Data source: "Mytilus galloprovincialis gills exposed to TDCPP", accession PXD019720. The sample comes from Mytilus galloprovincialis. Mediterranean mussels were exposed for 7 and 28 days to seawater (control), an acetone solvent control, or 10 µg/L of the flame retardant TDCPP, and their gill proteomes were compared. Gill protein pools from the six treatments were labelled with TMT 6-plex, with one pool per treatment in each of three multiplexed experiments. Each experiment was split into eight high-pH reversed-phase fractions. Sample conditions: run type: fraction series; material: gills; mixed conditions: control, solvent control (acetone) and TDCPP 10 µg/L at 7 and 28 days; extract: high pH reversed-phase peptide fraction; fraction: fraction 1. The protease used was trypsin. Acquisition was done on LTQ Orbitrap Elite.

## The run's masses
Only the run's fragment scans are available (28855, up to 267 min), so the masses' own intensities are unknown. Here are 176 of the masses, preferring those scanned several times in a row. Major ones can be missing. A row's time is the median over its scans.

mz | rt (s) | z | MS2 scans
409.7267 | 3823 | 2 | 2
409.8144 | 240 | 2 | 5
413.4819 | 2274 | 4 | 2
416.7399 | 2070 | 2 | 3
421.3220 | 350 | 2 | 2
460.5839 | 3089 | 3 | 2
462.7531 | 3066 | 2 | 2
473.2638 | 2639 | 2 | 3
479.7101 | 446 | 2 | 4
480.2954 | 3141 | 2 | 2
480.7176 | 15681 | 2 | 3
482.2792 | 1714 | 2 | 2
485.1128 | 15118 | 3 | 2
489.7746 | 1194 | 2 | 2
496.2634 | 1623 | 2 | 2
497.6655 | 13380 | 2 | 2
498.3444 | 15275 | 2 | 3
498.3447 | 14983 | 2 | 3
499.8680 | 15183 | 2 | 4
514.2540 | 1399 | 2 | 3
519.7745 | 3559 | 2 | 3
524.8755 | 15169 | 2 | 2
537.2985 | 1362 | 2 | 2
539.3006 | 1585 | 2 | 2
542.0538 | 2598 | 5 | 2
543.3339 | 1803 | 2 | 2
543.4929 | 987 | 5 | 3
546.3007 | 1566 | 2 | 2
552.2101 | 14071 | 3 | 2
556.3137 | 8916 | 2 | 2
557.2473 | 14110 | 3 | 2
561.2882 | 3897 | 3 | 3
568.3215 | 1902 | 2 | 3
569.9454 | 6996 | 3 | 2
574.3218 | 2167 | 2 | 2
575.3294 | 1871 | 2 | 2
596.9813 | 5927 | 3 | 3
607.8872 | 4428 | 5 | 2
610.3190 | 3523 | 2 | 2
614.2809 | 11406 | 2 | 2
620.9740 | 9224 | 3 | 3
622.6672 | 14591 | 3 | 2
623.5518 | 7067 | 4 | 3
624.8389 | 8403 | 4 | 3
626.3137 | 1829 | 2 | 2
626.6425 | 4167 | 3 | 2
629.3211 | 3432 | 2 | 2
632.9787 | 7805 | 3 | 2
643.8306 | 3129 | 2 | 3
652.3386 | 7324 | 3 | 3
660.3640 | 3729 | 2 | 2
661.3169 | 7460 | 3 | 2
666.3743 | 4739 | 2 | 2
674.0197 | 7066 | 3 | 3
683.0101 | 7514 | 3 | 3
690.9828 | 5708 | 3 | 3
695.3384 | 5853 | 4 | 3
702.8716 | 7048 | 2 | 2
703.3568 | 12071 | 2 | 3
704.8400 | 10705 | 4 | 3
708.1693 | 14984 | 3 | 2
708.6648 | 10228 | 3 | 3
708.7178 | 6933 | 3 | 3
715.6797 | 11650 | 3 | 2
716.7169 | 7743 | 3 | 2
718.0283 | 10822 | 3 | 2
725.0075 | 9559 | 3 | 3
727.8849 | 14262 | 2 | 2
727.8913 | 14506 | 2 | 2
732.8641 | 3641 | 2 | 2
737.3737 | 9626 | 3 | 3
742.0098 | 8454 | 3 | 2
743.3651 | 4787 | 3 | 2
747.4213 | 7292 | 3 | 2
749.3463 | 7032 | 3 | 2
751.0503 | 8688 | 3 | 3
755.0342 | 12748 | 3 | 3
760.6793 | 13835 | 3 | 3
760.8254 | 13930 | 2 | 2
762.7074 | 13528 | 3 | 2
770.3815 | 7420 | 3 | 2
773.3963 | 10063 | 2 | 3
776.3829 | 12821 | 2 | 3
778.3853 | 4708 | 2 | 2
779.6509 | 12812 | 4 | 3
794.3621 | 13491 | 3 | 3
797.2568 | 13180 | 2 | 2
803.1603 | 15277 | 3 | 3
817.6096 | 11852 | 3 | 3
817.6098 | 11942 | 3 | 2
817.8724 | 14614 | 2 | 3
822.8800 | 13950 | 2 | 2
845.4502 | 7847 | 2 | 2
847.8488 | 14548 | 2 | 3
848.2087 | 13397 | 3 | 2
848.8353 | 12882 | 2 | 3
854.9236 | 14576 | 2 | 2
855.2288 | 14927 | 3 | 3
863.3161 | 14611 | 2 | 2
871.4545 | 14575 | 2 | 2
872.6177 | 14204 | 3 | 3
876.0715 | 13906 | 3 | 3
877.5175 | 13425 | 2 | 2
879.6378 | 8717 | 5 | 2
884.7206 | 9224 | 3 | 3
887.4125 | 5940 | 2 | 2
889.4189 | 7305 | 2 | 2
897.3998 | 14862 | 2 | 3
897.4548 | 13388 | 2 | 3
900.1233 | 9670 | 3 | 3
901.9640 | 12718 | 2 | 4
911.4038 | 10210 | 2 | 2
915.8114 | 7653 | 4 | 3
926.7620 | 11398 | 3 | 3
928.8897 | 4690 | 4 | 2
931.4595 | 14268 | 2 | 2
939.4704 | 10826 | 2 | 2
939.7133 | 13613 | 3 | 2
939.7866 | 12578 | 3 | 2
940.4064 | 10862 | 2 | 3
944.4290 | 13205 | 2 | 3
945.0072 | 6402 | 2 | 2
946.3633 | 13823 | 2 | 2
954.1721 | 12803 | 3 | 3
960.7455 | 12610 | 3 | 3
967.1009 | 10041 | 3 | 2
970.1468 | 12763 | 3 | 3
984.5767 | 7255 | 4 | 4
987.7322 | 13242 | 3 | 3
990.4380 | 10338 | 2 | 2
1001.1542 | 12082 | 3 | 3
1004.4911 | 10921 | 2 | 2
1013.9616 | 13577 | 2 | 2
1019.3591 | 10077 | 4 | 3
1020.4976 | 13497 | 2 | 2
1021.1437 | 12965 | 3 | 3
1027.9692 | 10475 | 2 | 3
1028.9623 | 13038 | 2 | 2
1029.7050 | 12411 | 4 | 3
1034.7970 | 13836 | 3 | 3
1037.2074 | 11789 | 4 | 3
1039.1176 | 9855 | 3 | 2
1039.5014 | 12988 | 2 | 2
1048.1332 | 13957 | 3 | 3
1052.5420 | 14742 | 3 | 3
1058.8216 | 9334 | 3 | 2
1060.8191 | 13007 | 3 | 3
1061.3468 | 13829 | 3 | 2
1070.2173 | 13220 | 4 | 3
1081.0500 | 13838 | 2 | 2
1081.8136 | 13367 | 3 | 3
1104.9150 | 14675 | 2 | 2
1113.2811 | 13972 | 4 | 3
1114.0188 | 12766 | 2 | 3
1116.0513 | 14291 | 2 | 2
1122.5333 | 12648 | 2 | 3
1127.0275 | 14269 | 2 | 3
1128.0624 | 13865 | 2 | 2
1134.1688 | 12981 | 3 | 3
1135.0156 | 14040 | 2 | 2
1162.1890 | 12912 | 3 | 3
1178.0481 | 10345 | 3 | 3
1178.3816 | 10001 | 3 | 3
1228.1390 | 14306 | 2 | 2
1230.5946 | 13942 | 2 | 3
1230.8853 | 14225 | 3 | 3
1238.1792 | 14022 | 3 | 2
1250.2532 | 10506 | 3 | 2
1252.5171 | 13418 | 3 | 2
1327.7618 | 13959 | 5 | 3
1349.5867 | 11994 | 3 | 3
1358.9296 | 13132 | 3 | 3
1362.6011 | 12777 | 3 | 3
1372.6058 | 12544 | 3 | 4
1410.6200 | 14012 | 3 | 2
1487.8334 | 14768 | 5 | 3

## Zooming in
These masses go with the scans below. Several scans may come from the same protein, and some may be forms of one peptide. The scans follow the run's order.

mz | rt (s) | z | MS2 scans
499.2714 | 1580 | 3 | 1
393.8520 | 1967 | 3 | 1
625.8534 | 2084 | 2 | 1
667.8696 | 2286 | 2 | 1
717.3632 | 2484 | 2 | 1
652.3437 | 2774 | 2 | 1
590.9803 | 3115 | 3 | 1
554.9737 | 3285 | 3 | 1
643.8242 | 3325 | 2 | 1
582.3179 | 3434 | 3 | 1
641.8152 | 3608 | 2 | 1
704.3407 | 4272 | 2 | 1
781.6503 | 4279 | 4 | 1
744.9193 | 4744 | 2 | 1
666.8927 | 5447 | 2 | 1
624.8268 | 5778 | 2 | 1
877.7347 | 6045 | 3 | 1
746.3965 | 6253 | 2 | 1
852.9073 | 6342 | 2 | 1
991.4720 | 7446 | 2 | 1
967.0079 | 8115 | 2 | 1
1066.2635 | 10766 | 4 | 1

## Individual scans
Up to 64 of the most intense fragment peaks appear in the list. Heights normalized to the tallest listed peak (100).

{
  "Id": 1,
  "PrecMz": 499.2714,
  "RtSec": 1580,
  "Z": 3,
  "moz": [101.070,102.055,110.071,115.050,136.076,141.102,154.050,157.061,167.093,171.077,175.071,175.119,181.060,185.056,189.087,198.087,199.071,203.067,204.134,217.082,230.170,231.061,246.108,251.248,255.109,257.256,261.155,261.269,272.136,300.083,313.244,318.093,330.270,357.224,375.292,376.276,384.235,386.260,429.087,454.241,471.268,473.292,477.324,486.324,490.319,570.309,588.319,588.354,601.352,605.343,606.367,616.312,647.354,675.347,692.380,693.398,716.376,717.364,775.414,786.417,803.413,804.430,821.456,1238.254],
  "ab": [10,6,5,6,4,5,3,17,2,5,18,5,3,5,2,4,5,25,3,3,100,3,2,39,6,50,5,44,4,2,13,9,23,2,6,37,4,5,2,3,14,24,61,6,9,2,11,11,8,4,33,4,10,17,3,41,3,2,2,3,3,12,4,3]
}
Fragment ions: 376.276 (y1); 477.324 (y2); 606.367 (y3); 693.398 (y4); 821.456 (y5); 203.067 (b2); 318.093 (b3); 675.347 (b4); 803.413 (b5); 588.354 (y3-H2O); 804.430 (y5-NH3); 185.056 (b2-H2O); 300.083 (b3-H2O); 175.071 (a2); 647.354 (a4); 775.414 (a5); 588.319 (DDK[TMT6plex] internal); 601.352 (DK[TMT6plex]Q internal); 716.376 (DDK[TMT6plex]Q internal); 101.070 (imm. Q); 102.055 (imm. E); 230.170 (intact tag)
Candidates:
1. SDDK[TMT6plex]QSETK[TMT6plex], 99%

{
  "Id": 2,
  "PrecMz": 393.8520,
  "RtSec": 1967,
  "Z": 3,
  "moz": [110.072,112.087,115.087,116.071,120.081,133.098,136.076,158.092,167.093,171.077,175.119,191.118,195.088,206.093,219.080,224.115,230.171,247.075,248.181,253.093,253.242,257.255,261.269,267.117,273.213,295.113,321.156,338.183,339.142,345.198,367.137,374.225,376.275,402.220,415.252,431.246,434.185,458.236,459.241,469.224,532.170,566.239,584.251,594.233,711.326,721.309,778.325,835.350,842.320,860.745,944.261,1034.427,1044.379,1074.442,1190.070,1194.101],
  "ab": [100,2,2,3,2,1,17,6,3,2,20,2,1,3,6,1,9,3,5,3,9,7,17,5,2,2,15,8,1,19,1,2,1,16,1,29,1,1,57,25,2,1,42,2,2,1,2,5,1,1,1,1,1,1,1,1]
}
Fragment ions: 175.119 (y1); 338.183 (y2); 469.224 (y3); 584.251 (y4); 721.309 (y5); 778.325 (y6); 835.350 (y7); 345.198 (b1); 402.220 (b2); 459.241 (b3); 711.326 (b5); 158.092 (y1-NH3); 321.156 (y2-NH3); 566.239 (y4-H2O); 374.225 (a2); 431.246 (a3); 167.093 (GH-CO internal); 195.088 (GH internal); 219.080 (DM-CO internal); 247.075 (DM internal); 253.093 (HD internal); 267.117 (MY-CO internal); 295.113 (MY internal); 367.137 (GGHD internal); 110.072 (imm. H); 112.087 (imm. R-NH3); 136.076 (imm. Y); 230.171 (intact tag)
Candidates:
1. [TMT6plex]-N[Deamidated]GGHDMYR, 99%

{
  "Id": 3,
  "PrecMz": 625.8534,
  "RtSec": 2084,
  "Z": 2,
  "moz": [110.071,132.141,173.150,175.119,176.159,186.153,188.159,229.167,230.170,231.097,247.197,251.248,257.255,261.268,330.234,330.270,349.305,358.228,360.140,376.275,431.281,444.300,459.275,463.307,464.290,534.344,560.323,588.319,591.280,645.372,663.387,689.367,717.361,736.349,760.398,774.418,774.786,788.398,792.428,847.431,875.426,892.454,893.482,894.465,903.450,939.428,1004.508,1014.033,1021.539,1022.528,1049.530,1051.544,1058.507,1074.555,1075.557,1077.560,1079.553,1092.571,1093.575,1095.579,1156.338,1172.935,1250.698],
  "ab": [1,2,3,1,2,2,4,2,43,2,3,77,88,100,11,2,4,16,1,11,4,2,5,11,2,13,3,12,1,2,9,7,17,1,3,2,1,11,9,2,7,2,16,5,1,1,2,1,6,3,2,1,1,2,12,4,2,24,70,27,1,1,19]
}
Fragment ions: 376.275 (y1); 463.307 (y2); 534.344 (y3); 663.387 (y4); 792.428 (y5); 893.482 (y6); 358.228 (b1); 459.275 (b2); 588.319 (b3); 717.361 (b4); 788.398 (b5); 875.426 (b6); 645.372 (y4-H2O); 774.418 (y5-H2O); 330.234 (a1); 431.281 (a2); 560.323 (a3); 689.367 (a4); 760.398 (a5); 847.431 (a6); 1250.698 (precursor); 360.140 (TEE internal); 230.170 (intact tag)
Candidates:
1. [TMT6plex]-QTEEASK[TMT6plex], 99%

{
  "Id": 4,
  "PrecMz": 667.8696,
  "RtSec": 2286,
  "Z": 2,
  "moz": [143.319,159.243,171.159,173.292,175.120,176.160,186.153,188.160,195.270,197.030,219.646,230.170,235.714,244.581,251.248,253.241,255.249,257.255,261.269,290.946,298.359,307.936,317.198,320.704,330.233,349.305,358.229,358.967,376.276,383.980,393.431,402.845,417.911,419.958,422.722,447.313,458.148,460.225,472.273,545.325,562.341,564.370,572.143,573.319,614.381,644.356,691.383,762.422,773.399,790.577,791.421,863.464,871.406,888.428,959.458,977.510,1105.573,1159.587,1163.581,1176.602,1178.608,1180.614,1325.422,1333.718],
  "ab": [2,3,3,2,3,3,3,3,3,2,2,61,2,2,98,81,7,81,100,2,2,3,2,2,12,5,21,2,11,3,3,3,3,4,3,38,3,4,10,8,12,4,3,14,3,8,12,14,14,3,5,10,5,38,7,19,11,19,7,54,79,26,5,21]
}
Fragment ions: 376.276 (y1); 447.313 (y2); 562.341 (y3); 691.383 (y4); 762.422 (y5); 863.464 (y6); 977.510 (y7); 358.229 (b1); 472.273 (b2); 573.319 (b3); 644.356 (b4); 773.399 (b5); 888.428 (b6); 959.458 (b7); 871.406 (b6-NH3); 330.233 (a1); 545.325 (a3); 230.170 (intact tag)
Candidates:
1. [TMT6plex]-QNTAEDAK[TMT6plex], 99%

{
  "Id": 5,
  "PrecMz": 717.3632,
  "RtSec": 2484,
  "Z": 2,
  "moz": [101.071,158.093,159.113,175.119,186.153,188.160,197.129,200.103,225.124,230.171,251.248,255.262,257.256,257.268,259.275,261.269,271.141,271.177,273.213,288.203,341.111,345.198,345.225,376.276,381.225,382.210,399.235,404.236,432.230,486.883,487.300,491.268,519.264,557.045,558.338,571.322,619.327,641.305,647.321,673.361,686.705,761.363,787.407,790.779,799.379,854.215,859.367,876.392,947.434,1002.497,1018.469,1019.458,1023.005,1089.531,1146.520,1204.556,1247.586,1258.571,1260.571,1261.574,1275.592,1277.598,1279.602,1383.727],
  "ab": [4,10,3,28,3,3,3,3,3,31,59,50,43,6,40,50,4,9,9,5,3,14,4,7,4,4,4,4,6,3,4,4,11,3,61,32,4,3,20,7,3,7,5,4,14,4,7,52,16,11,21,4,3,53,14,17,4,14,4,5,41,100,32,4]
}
Fragment ions: 175.119 (y1); 288.203 (y2); 487.300 (y4); 558.338 (y5); 673.361 (y6); 787.407 (y7); 1002.497 (y9); 1089.531 (y10); 345.198 (b1); 432.230 (b2); 519.264 (b3); 647.321 (b4); 761.363 (b5); 876.392 (b6); 947.434 (b7); 1018.469 (b8); 1146.520 (b9); 158.093 (y1-NH3); 271.177 (y2-NH3); 399.235 (y3-NH3); 859.367 (b6-NH3); 404.236 (a2); 491.268 (a3); 619.327 (a4); 271.141 (AAQ internal); 101.071 (imm. Q); 230.171 (intact tag)
Candidates:
1. [TMT6plex]-DSSQNDAAQIR, 99%

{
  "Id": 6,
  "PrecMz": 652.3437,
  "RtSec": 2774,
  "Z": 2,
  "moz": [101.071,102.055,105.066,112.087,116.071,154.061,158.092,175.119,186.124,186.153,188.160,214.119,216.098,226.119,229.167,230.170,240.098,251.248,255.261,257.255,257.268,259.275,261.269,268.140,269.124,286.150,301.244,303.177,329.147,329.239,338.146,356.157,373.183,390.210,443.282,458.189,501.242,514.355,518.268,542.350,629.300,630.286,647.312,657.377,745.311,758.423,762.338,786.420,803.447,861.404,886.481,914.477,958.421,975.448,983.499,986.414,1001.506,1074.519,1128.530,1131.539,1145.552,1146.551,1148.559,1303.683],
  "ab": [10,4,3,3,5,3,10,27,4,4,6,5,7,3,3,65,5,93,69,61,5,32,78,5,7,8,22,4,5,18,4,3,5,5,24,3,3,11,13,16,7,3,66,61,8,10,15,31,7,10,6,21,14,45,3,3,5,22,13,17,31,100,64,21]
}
Fragment ions: 175.119 (y1); 303.177 (y2); 390.210 (y3); 518.268 (y4); 647.312 (y5); 762.338 (y6); 861.404 (y7); 975.448 (y8); 329.239 (b1); 443.282 (b2); 542.350 (b3); 657.377 (b4); 786.420 (b5); 914.477 (b6); 1001.506 (b7); 158.092 (y1-NH3); 286.150 (y2-NH3); 373.183 (y3-NH3); 501.242 (y4-NH3); 629.300 (y5-H2O); 630.286 (y5-NH3); 745.311 (y6-NH3); 958.421 (y8-NH3); 983.499 (b7-H2O); 301.244 (a1); 514.355 (a3); 758.423 (a5); 886.481 (a6); 1303.683 (precursor); 329.147 (NVD internal); 458.189 (NVDE internal); 101.071 (imm. Q); 102.055 (imm. E); 112.087 (imm. R-NH3); 230.170 (intact tag)
Candidates:
1. [TMT6plex]-VNVDEQSQR, 99%

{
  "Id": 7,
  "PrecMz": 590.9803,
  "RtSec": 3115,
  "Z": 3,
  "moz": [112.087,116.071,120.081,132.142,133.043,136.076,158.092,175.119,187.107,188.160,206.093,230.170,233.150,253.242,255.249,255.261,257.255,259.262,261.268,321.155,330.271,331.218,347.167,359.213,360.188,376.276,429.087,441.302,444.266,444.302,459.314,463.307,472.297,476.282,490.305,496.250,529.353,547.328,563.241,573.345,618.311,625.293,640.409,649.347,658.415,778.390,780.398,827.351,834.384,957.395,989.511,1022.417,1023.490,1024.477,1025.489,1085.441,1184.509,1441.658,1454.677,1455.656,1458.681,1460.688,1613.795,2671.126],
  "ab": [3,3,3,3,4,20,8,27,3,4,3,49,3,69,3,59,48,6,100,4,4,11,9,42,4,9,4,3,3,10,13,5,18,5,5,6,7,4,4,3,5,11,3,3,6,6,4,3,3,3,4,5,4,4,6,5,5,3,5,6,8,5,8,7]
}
Fragment ions: 175.119 (y1); 496.250 (y4); 625.293 (y5); 827.351 (y7); 1085.441 (y9); 1184.509 (y10); 158.092 (y1-NH3); 321.155 (y2-NH3); 112.087 (imm. R-NH3); 136.076 (imm. Y); 230.170 (intact tag)
Candidates:
1. [TMT6plex]-K[TMT6plex]VEESDEGTYR, 90%

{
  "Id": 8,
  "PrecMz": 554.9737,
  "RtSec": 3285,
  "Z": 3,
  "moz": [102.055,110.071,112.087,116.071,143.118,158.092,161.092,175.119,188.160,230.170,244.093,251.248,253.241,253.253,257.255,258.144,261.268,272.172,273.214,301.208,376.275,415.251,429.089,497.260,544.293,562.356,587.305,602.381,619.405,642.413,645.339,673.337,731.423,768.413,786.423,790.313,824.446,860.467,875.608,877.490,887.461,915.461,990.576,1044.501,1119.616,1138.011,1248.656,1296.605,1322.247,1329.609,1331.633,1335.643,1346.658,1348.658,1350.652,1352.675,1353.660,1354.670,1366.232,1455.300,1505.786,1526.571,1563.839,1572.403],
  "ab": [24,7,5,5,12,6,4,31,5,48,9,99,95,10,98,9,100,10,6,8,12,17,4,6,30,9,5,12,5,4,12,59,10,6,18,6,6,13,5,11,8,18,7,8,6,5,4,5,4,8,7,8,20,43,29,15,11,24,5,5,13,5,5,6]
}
Fragment ions: 175.119 (y1); 619.405 (y3); 877.490 (y5); 990.576 (y6); 1119.616 (y7); 1248.656 (y8); 301.208 (b1); 415.251 (b2); 544.293 (b3); 673.337 (b4); 786.423 (b5); 915.461 (b6); 1044.501 (b7); 158.092 (y1-NH3); 602.381 (y3-NH3); 731.423 (y4-NH3); 860.467 (y5-NH3); 768.413 (b5-H2O); 273.214 (a1); 645.339 (a4); 887.461 (a6); 102.055 (imm. E); 112.087 (imm. R-NH3); 230.170 (intact tag)
Candidates:
1. [TMT6plex]-ANEELEESK[TMT6plex]R, 99%

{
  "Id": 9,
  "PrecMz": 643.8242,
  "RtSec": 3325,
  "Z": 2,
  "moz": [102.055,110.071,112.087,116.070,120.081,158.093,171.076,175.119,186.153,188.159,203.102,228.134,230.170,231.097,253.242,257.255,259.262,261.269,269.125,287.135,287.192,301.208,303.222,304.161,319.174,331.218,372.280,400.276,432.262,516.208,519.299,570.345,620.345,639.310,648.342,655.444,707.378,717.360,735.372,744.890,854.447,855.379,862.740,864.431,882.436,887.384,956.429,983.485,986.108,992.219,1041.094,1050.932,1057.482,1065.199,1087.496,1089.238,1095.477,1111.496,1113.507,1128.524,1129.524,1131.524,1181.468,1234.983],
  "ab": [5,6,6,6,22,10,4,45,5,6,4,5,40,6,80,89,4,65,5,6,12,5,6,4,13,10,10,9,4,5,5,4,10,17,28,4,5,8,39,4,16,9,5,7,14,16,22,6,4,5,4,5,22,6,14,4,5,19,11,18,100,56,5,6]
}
Fragment ions: 175.119 (y1); 304.161 (y2); 639.310 (y5); 855.379 (y7); 956.429 (y8); 331.218 (b1); 432.262 (b2); 519.299 (b3); 648.342 (b4); 735.372 (b5); 882.436 (b6); 983.485 (b7); 158.093 (y1-NH3); 287.135 (y2-NH3); 717.360 (b5-H2O); 864.431 (b6-H2O); 303.222 (a1); 620.345 (a4); 707.378 (a5); 854.447 (a6); 102.055 (imm. E); 112.087 (imm. R-NH3); 120.081 (imm. F); 230.170 (intact tag)
Candidates:
1. [TMT6plex]-TTSESFTER, 99%

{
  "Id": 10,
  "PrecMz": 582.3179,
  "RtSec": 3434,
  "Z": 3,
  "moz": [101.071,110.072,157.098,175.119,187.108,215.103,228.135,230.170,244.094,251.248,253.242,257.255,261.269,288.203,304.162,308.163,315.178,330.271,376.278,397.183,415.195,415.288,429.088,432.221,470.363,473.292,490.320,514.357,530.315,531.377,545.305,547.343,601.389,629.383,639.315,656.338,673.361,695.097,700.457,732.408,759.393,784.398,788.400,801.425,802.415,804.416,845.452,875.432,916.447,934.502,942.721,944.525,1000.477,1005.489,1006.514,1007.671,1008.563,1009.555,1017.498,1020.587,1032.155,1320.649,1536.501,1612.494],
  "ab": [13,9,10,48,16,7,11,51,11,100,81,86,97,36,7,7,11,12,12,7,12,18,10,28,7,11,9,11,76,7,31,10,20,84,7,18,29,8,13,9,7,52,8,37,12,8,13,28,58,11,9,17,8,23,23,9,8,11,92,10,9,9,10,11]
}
Fragment ions: 175.119 (y1); 304.162 (y2); 432.221 (y3); 545.305 (y4); 673.361 (y5); 801.425 (y6); 916.447 (y7); 1017.498 (y8); 157.098 (b2); 514.357 (b3); 629.383 (b4); 944.525 (b7); 415.195 (y3-NH3); 656.338 (y5-NH3); 784.398 (y6-NH3); 1000.477 (y8-NH3); 601.389 (a4); 530.315 (GK[TMT6plex]D internal); 101.071 (imm. Q); 230.170 (intact tag)
Candidates:
1. VGK[TMT6plex]DVTDQQLQER, 99%

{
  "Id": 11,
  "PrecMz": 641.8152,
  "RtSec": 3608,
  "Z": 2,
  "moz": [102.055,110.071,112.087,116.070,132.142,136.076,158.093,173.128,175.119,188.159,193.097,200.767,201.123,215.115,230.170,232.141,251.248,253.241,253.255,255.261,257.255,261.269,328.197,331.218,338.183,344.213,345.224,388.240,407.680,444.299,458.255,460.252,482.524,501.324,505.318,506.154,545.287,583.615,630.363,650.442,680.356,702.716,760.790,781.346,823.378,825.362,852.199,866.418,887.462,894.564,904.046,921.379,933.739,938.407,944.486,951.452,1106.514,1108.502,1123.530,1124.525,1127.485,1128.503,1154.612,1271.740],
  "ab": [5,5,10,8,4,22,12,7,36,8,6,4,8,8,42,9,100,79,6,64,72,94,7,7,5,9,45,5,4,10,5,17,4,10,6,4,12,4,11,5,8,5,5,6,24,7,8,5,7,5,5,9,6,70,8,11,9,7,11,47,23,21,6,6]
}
Fragment ions: 175.119 (y1); 232.141 (y2); 345.224 (y3); 460.252 (y4); 825.362 (y7); 344.213 (b1); 458.255 (b2); 545.287 (b3); 823.378 (b5); 938.407 (b6); 1108.502 (b8); 158.093 (y1-NH3); 215.115 (y2-NH3); 328.197 (y3-NH3); 921.379 (b6-NH3); 112.087 (imm. R-NH3); 136.076 (imm. Y); 230.170 (intact tag)
Candidates:
1. [TMT6plex]-NNSYDDIGR, 99%

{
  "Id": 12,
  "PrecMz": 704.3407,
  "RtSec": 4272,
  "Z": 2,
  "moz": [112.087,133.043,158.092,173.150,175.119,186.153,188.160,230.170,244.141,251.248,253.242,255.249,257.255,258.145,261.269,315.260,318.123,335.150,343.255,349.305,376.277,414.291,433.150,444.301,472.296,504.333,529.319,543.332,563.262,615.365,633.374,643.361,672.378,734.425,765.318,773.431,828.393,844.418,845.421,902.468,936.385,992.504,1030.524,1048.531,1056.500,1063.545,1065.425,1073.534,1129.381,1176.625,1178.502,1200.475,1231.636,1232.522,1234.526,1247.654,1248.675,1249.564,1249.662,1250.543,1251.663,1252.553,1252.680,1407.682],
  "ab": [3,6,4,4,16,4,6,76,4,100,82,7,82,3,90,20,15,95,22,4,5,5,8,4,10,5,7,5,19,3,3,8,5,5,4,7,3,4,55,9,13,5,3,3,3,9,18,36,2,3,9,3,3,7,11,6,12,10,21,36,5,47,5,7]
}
Fragment ions: 175.119 (y1); 335.150 (y2); 563.262 (y4); 765.318 (y6); 936.385 (y8); 1065.425 (y9); 343.255 (b1); 472.296 (b2); 529.319 (b3); 643.361 (b4); 845.421 (b6); 1073.534 (b8); 158.092 (y1-NH3); 318.123 (y2-NH3); 433.150 (y3-NH3); 828.393 (b6-NH3); 1056.500 (b8-NH3); 315.260 (a1); 444.301 (a2); 615.365 (a4); 1407.682 (precursor); 112.087 (imm. R-NH3); 133.043 (imm. C(cam)); 230.170 (intact tag)
Candidates:
1. [TMT6plex]-LEGNSDIDC[Carbamidomethyl]R, 99%

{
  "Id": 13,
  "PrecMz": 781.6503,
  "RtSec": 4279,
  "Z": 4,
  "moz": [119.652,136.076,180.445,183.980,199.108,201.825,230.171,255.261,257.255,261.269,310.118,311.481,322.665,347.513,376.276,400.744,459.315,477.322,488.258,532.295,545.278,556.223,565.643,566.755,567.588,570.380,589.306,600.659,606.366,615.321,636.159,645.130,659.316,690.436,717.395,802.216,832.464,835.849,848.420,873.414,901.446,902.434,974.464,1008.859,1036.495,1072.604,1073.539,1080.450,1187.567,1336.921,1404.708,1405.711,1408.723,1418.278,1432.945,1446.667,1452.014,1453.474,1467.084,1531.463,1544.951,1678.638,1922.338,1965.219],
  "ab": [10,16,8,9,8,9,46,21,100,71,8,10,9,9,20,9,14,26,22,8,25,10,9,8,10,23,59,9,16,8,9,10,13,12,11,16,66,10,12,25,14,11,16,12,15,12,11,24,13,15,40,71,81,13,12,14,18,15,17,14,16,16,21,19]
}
Fragment ions: 376.276 (y1); 477.322 (y2); 606.366 (y3); 832.464 (y5); 488.258 (b2); 589.306 (b3); 901.446 (b6); 459.315 (y2-H2O); 717.395 (y4-H2O); 1073.539 (b15-H2O^2); 230.171 (intact tag)
Candidates:
1. [TMT6plex]-EETPQSESTK[TMT6plex]TEETQQPEETK[TMT6plex], 90%

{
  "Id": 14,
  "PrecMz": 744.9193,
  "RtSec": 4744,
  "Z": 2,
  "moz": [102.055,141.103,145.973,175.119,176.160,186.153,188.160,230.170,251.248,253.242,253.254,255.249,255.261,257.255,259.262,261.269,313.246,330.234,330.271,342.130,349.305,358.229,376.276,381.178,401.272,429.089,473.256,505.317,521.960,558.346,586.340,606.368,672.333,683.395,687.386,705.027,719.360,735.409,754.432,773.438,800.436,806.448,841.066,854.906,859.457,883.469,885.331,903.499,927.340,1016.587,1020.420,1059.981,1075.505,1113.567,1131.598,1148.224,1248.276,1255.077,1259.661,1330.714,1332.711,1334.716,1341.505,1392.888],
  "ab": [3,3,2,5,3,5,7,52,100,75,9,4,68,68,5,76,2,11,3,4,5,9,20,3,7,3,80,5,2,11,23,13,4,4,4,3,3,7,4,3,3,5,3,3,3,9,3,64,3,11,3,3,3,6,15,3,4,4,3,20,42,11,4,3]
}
Fragment ions: 376.276 (y1); 505.317 (y2); 606.368 (y3); 735.409 (y4); 806.448 (y5); 903.499 (y6); 1016.587 (y7); 1131.598 (y8); 358.229 (b1); 473.256 (b2); 586.340 (b3); 683.395 (b4); 754.432 (b5); 883.469 (b6); 1113.567 (b8); 330.234 (a1); 558.346 (a3); 102.055 (imm. E); 230.170 (intact tag)
Candidates:
1. [TMT6plex]-QDLPAETEK[TMT6plex], 99%

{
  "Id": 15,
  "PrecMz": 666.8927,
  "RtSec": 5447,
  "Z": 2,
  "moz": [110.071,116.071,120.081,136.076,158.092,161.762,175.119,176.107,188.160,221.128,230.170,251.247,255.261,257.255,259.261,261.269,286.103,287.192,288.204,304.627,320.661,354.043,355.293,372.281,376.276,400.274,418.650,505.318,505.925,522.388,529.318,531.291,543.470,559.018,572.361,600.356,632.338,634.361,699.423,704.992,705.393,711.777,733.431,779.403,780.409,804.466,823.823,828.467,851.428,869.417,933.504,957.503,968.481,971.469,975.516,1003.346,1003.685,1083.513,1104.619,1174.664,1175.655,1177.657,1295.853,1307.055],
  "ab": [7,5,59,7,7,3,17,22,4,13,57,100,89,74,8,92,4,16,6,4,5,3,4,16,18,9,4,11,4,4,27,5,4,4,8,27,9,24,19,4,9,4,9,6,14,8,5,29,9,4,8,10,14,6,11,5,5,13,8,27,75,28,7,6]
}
Fragment ions: 376.276 (y1); 505.318 (y2); 634.361 (y3); 733.431 (y4); 804.466 (y5); 933.504 (y6); 287.192 (b1); 400.274 (b2); 529.318 (b3); 600.356 (b4); 699.423 (b5); 828.467 (b6); 957.503 (b7); 372.281 (a2); 572.361 (a4); 230.170 (intact tag)
Candidates:
1. [TMT6plex]-GIEAVEEK[TMT6plex], 99%

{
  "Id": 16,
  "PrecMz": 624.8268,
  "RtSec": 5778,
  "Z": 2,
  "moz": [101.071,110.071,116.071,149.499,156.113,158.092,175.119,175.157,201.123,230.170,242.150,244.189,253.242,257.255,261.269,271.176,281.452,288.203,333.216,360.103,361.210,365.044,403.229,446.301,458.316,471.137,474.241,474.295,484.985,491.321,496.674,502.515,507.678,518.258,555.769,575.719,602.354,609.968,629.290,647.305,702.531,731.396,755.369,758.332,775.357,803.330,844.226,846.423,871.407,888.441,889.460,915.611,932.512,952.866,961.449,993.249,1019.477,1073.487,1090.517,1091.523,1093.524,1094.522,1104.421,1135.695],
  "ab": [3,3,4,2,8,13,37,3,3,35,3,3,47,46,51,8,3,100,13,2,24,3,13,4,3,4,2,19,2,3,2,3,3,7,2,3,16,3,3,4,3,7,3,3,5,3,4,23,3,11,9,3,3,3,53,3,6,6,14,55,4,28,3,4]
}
Fragment ions: 175.119 (y1); 288.203 (y2); 403.229 (y3); 518.258 (y4); 647.305 (y5); 775.357 (y6); 888.441 (y7); 361.210 (b1); 474.295 (b2); 602.354 (b3); 731.396 (b4); 846.423 (b5); 961.449 (b6); 158.092 (y1-NH3); 271.176 (y2-NH3); 629.290 (y5-H2O); 758.332 (y6-NH3); 871.407 (y7-NH3); 333.216 (a1); 446.301 (a2); 242.150 (LQ internal); 360.103 (EDD internal); 101.071 (imm. Q); 230.170 (intact tag)
Candidates:
1. [TMT6plex]-MLQEDDLR, 99%

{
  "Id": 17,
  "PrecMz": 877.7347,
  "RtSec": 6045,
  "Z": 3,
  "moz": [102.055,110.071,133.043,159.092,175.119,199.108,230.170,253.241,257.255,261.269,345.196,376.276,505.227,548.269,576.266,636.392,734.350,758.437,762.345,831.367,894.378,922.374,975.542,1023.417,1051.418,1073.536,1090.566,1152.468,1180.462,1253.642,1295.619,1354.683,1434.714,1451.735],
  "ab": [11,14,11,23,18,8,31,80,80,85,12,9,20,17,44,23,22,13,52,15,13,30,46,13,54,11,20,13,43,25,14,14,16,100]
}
Fragment ions: 175.119 (y1); 975.542 (y6); 1090.566 (y7); 1253.642 (y8); 1354.683 (y9); 1451.735 (y10); 345.196 (b1); 505.227 (b2); 576.266 (b3); 762.345 (b4); 922.374 (b5); 1051.418 (b6); 1180.462 (b7); 758.437 (y4-NH3); 1073.536 (y7-NH3); 1434.714 (y10-NH3); 548.269 (a3); 734.350 (a4); 894.378 (a5); 1023.417 (a6); 1152.468 (a7); 199.108 (PT internal); 102.055 (imm. E); 133.043 (imm. C(cam)); 159.092 (imm. W); 230.170 (intact tag)
Candidates:
1. [TMT6plex]-DC[Carbamidomethyl]AWC[Carbamidomethyl]EEPTYDAENK[TMT6plex]ER, 99%

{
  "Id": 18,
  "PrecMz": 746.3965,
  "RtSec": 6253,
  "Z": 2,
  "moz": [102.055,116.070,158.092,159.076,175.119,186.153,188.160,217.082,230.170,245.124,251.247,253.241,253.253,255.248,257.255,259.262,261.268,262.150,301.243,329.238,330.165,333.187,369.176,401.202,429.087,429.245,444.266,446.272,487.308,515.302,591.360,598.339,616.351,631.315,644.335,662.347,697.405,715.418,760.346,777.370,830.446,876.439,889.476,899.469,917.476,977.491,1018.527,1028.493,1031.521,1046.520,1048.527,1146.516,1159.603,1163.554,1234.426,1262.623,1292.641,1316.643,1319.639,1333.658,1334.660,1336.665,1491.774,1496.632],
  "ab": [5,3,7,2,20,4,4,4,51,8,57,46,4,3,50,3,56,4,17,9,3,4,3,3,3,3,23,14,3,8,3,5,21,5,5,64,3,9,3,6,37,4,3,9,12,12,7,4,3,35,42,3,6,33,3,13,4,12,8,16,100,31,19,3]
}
Fragment ions: 175.119 (y1); 262.150 (y2); 333.187 (y3); 446.272 (y4); 662.347 (y6); 777.370 (y7); 876.439 (y8); 977.491 (y9); 1048.527 (y10); 1163.554 (y11); 329.238 (b1); 444.266 (b2); 515.302 (b3); 616.351 (b4); 715.418 (b5); 830.446 (b6); 917.476 (b7); 1046.520 (b8); 1159.603 (b9); 158.092 (y1-NH3); 245.124 (y2-NH3); 429.245 (y4-NH3); 644.335 (y6-H2O); 760.346 (y7-NH3); 598.339 (b4-H2O); 697.405 (b5-H2O); 899.469 (b7-H2O); 301.243 (a1); 487.308 (a3); 1018.527 (a8); 159.076 (AS internal); 217.082 (SE internal); 330.165 (SEL internal); 401.202 (SELA internal); 102.055 (imm. E); 230.170 (intact tag)
Candidates:
1. [TMT6plex]-VDATVDSELASR, 99%

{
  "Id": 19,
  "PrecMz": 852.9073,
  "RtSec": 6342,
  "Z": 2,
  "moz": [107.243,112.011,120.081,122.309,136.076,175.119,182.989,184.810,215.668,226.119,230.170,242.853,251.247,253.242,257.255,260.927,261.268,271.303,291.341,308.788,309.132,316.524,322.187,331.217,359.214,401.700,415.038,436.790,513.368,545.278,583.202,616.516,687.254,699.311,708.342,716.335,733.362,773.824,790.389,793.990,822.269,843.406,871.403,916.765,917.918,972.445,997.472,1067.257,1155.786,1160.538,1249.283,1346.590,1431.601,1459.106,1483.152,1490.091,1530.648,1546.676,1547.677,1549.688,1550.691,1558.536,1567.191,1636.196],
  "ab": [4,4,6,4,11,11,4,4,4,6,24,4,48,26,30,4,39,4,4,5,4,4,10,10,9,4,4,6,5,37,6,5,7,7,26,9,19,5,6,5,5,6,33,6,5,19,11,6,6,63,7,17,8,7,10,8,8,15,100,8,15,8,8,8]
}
Fragment ions: 175.119 (y1); 322.187 (y2); 733.362 (y6); 997.472 (y8); 1160.538 (y9); 1346.590 (y11); 359.214 (b1); 545.278 (b3); 708.342 (b4); 871.403 (b5); 972.445 (b6); 716.335 (y6-NH3); 331.217 (a1); 843.406 (a5); 120.081 (imm. F); 136.076 (imm. Y); 230.170 (intact tag)
Candidates:
1. [TMT6plex]-EADYYTPQGEFR, 99%

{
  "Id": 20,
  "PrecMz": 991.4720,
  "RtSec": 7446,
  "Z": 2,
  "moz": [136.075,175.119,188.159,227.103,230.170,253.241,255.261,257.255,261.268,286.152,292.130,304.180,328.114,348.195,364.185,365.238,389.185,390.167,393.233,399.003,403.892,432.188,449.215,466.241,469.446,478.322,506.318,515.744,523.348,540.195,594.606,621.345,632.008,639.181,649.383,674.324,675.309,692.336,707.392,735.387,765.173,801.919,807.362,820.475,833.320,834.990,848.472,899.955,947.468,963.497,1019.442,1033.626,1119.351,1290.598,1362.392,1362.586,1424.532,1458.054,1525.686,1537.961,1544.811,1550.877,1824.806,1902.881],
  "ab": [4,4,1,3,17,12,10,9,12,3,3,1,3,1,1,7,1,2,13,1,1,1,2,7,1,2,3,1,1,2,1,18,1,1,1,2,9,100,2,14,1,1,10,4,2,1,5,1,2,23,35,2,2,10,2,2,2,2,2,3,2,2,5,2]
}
Fragment ions: 175.119 (y1); 466.241 (y3); 692.336 (y5); 807.362 (y6); 1019.442 (y8); 393.233 (b1); 506.318 (b2); 621.345 (b3); 735.387 (b4); 848.472 (b5); 963.497 (b6); 1290.598 (b9); 286.152 (y2-NH3); 449.215 (y3-NH3); 674.324 (y5-H2O); 675.309 (y5-NH3); 365.238 (a1); 478.322 (a2); 707.392 (a4); 820.475 (a5); 227.103 (PE internal); 292.130 (YQ internal); 328.114 (DPD internal); 390.167 (PEY internal); 136.075 (imm. Y); 230.170 (intact tag)
Candidates:
1. [TMT6plex]-YIDNIDPDDPEYQR, 99%

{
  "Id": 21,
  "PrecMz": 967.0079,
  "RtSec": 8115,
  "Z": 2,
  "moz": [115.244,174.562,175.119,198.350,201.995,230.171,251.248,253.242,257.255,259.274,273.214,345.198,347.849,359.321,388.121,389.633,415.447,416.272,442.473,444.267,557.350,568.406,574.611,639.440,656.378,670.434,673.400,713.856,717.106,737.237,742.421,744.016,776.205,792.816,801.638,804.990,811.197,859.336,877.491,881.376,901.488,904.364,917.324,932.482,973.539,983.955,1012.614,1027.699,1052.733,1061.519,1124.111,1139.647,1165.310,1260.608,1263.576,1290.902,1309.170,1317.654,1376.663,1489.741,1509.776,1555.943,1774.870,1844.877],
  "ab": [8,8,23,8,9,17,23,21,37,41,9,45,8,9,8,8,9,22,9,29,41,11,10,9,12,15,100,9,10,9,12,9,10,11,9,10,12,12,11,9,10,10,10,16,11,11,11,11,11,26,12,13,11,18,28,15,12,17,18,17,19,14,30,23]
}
Fragment ions: 175.119 (y1); 673.400 (y6); 932.482 (y9); 1061.519 (y10); 1263.576 (y12); 1376.663 (y13); 1489.741 (y14); 345.198 (b1); 444.267 (b2); 557.350 (b3); 670.434 (b4); 1260.608 (b10); 1317.654 (b11); 656.378 (y6-NH3); 416.272 (a2); 230.171 (intact tag)
Candidates:
1. [TMT6plex]-DVLLSDESGN[Deamidated]GQVTLR, 99%

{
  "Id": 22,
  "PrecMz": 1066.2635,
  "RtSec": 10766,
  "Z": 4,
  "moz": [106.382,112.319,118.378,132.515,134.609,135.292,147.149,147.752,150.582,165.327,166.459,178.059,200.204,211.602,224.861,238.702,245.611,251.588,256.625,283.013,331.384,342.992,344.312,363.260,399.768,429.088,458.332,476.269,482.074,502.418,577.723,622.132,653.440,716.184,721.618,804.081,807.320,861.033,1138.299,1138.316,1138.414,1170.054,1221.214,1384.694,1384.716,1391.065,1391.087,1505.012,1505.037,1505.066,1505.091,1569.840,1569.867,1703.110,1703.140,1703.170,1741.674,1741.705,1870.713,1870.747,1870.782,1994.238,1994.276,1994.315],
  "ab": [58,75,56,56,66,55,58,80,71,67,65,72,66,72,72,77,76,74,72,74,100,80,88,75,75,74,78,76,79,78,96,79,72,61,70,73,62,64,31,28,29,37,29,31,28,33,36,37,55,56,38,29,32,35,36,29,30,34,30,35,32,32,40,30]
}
Fragment ions: none
Candidates: unidentified

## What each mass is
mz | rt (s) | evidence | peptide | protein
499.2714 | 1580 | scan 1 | SDDK[TMT6plex]QSETK[TMT6plex] | 5'-AMP-activated protein kinase subunit beta-1 (A0A8B6BQ82)
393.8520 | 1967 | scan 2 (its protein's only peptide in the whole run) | [TMT6plex]-N[Deamidated]GGHDMYR | Uncharacterized protein (A0A8B6GHG6) (rests on one peptide)
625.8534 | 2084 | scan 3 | [TMT6plex]-QTEEASK[TMT6plex] | Protein disulfide-isomerase (A0A8B6BL85)
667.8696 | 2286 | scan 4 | [TMT6plex]-QNTAEDAK[TMT6plex] | Dolichyl-diphosphooligosaccharide--protein glycosyltransferase subunit STT3A (A0A8B6H044)
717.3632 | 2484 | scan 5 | [TMT6plex]-DSSQNDAAQIR | Protocadherin Fat 4 (A0A8B6FW24)
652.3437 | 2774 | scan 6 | [TMT6plex]-VNVDEQSQR | Aconitate hydratase, mitochondrial (A0A8B6CGZ3)
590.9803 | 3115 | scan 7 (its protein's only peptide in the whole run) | [TMT6plex]-K[TMT6plex]VEESDEGTYR | Uncharacterized protein (A0A8B6FAK8) (rests on one peptide)
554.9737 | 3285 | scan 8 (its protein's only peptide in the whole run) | [TMT6plex]-ANEELEESK[TMT6plex]R | Amphiphysin (A0A8B6E4C0) (rests on one peptide)
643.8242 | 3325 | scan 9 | [TMT6plex]-TTSESFTER | Uncharacterized protein (A0A8B6C6B4)
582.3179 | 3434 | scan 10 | VGK[TMT6plex]DVTDQQLQER | long-chain-fatty-acid--CoA ligase (A0A8B6BSQ7)
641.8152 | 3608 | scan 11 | [TMT6plex]-NNSYDDIGR | Uncharacterized protein (A0A8B6C6B4)
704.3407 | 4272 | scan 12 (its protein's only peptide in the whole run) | [TMT6plex]-LEGNSDIDC[Carbamidomethyl]R | Uncharacterized protein (A0A8B6ENM9) (rests on one peptide)
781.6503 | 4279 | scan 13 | [TMT6plex]-EETPQSESTK[TMT6plex]TEETQQPEETK[TMT6plex] | 5'-AMP-activated protein kinase subunit beta-1 (A0A8B6BQ82)
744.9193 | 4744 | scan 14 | [TMT6plex]-QDLPAETEK[TMT6plex] | Heat shock 70kDa protein 4 (A0A8B6HQH7)
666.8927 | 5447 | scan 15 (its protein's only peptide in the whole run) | [TMT6plex]-GIEAVEEK[TMT6plex] | CFAP61 dimerisation domain-containing protein (A0A8B6FQD9) (rests on one peptide)
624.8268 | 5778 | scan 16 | [TMT6plex]-MLQEDDLR | ADP-ribosylation factor 1 (A0A8B6D0Q7)
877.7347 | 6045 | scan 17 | [TMT6plex]-DC[Carbamidomethyl]AWC[Carbamidomethyl]EEPTYDAENK[TMT6plex]ER | Integrin beta (A0A8B6DS00)
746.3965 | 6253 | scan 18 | [TMT6plex]-VDATVDSELASR | Protein disulfide-isomerase (A0A8B6BL85)
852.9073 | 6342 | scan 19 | [TMT6plex]-EADYYTPQGEFR | Dolichyl-diphosphooligosaccharide--protein glycosyltransferase subunit STT3A (A0A8B6H044)
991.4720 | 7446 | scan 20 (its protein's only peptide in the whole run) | [TMT6plex]-YIDNIDPDDPEYQR | Adducin (A0A8B6HF54) (rests on one peptide)
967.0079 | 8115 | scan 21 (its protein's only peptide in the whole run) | [TMT6plex]-DVLLSDESGN[Deamidated]GQVTLR | EF-hand domain-containing protein (A0A8B6CHE5) (rests on one peptide)
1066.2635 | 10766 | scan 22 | no label | -

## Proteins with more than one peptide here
- Scans 1 and 13: 2 peptides of 5'-AMP-activated protein kinase subunit beta-1 (MGAL_10B085667, A0A8B6BQ82). These scans cover residues 67-75 and 164-184 of its 347 residues.
- Scans 3 and 18: 2 peptides of Protein disulfide-isomerase (MGAL_10B042352, A0A8B6BL85). These scans cover residues 211-222 and 257-263 of its 617 residues.
- Scans 4 and 19: 2 peptides of Dolichyl-diphosphooligosaccharide--protein glycosyltransferase subunit STT3A (MGAL_10B015109, A0A8B6H044). These scans cover residues 887-894 and 987-998 of its 1075 residues.
- Scans 9 and 11: 2 peptides of Uncharacterized protein (MGAL_10B080878, A0A8B6C6B4). These scans cover residues 304-312 and 331-339 of its 624 residues.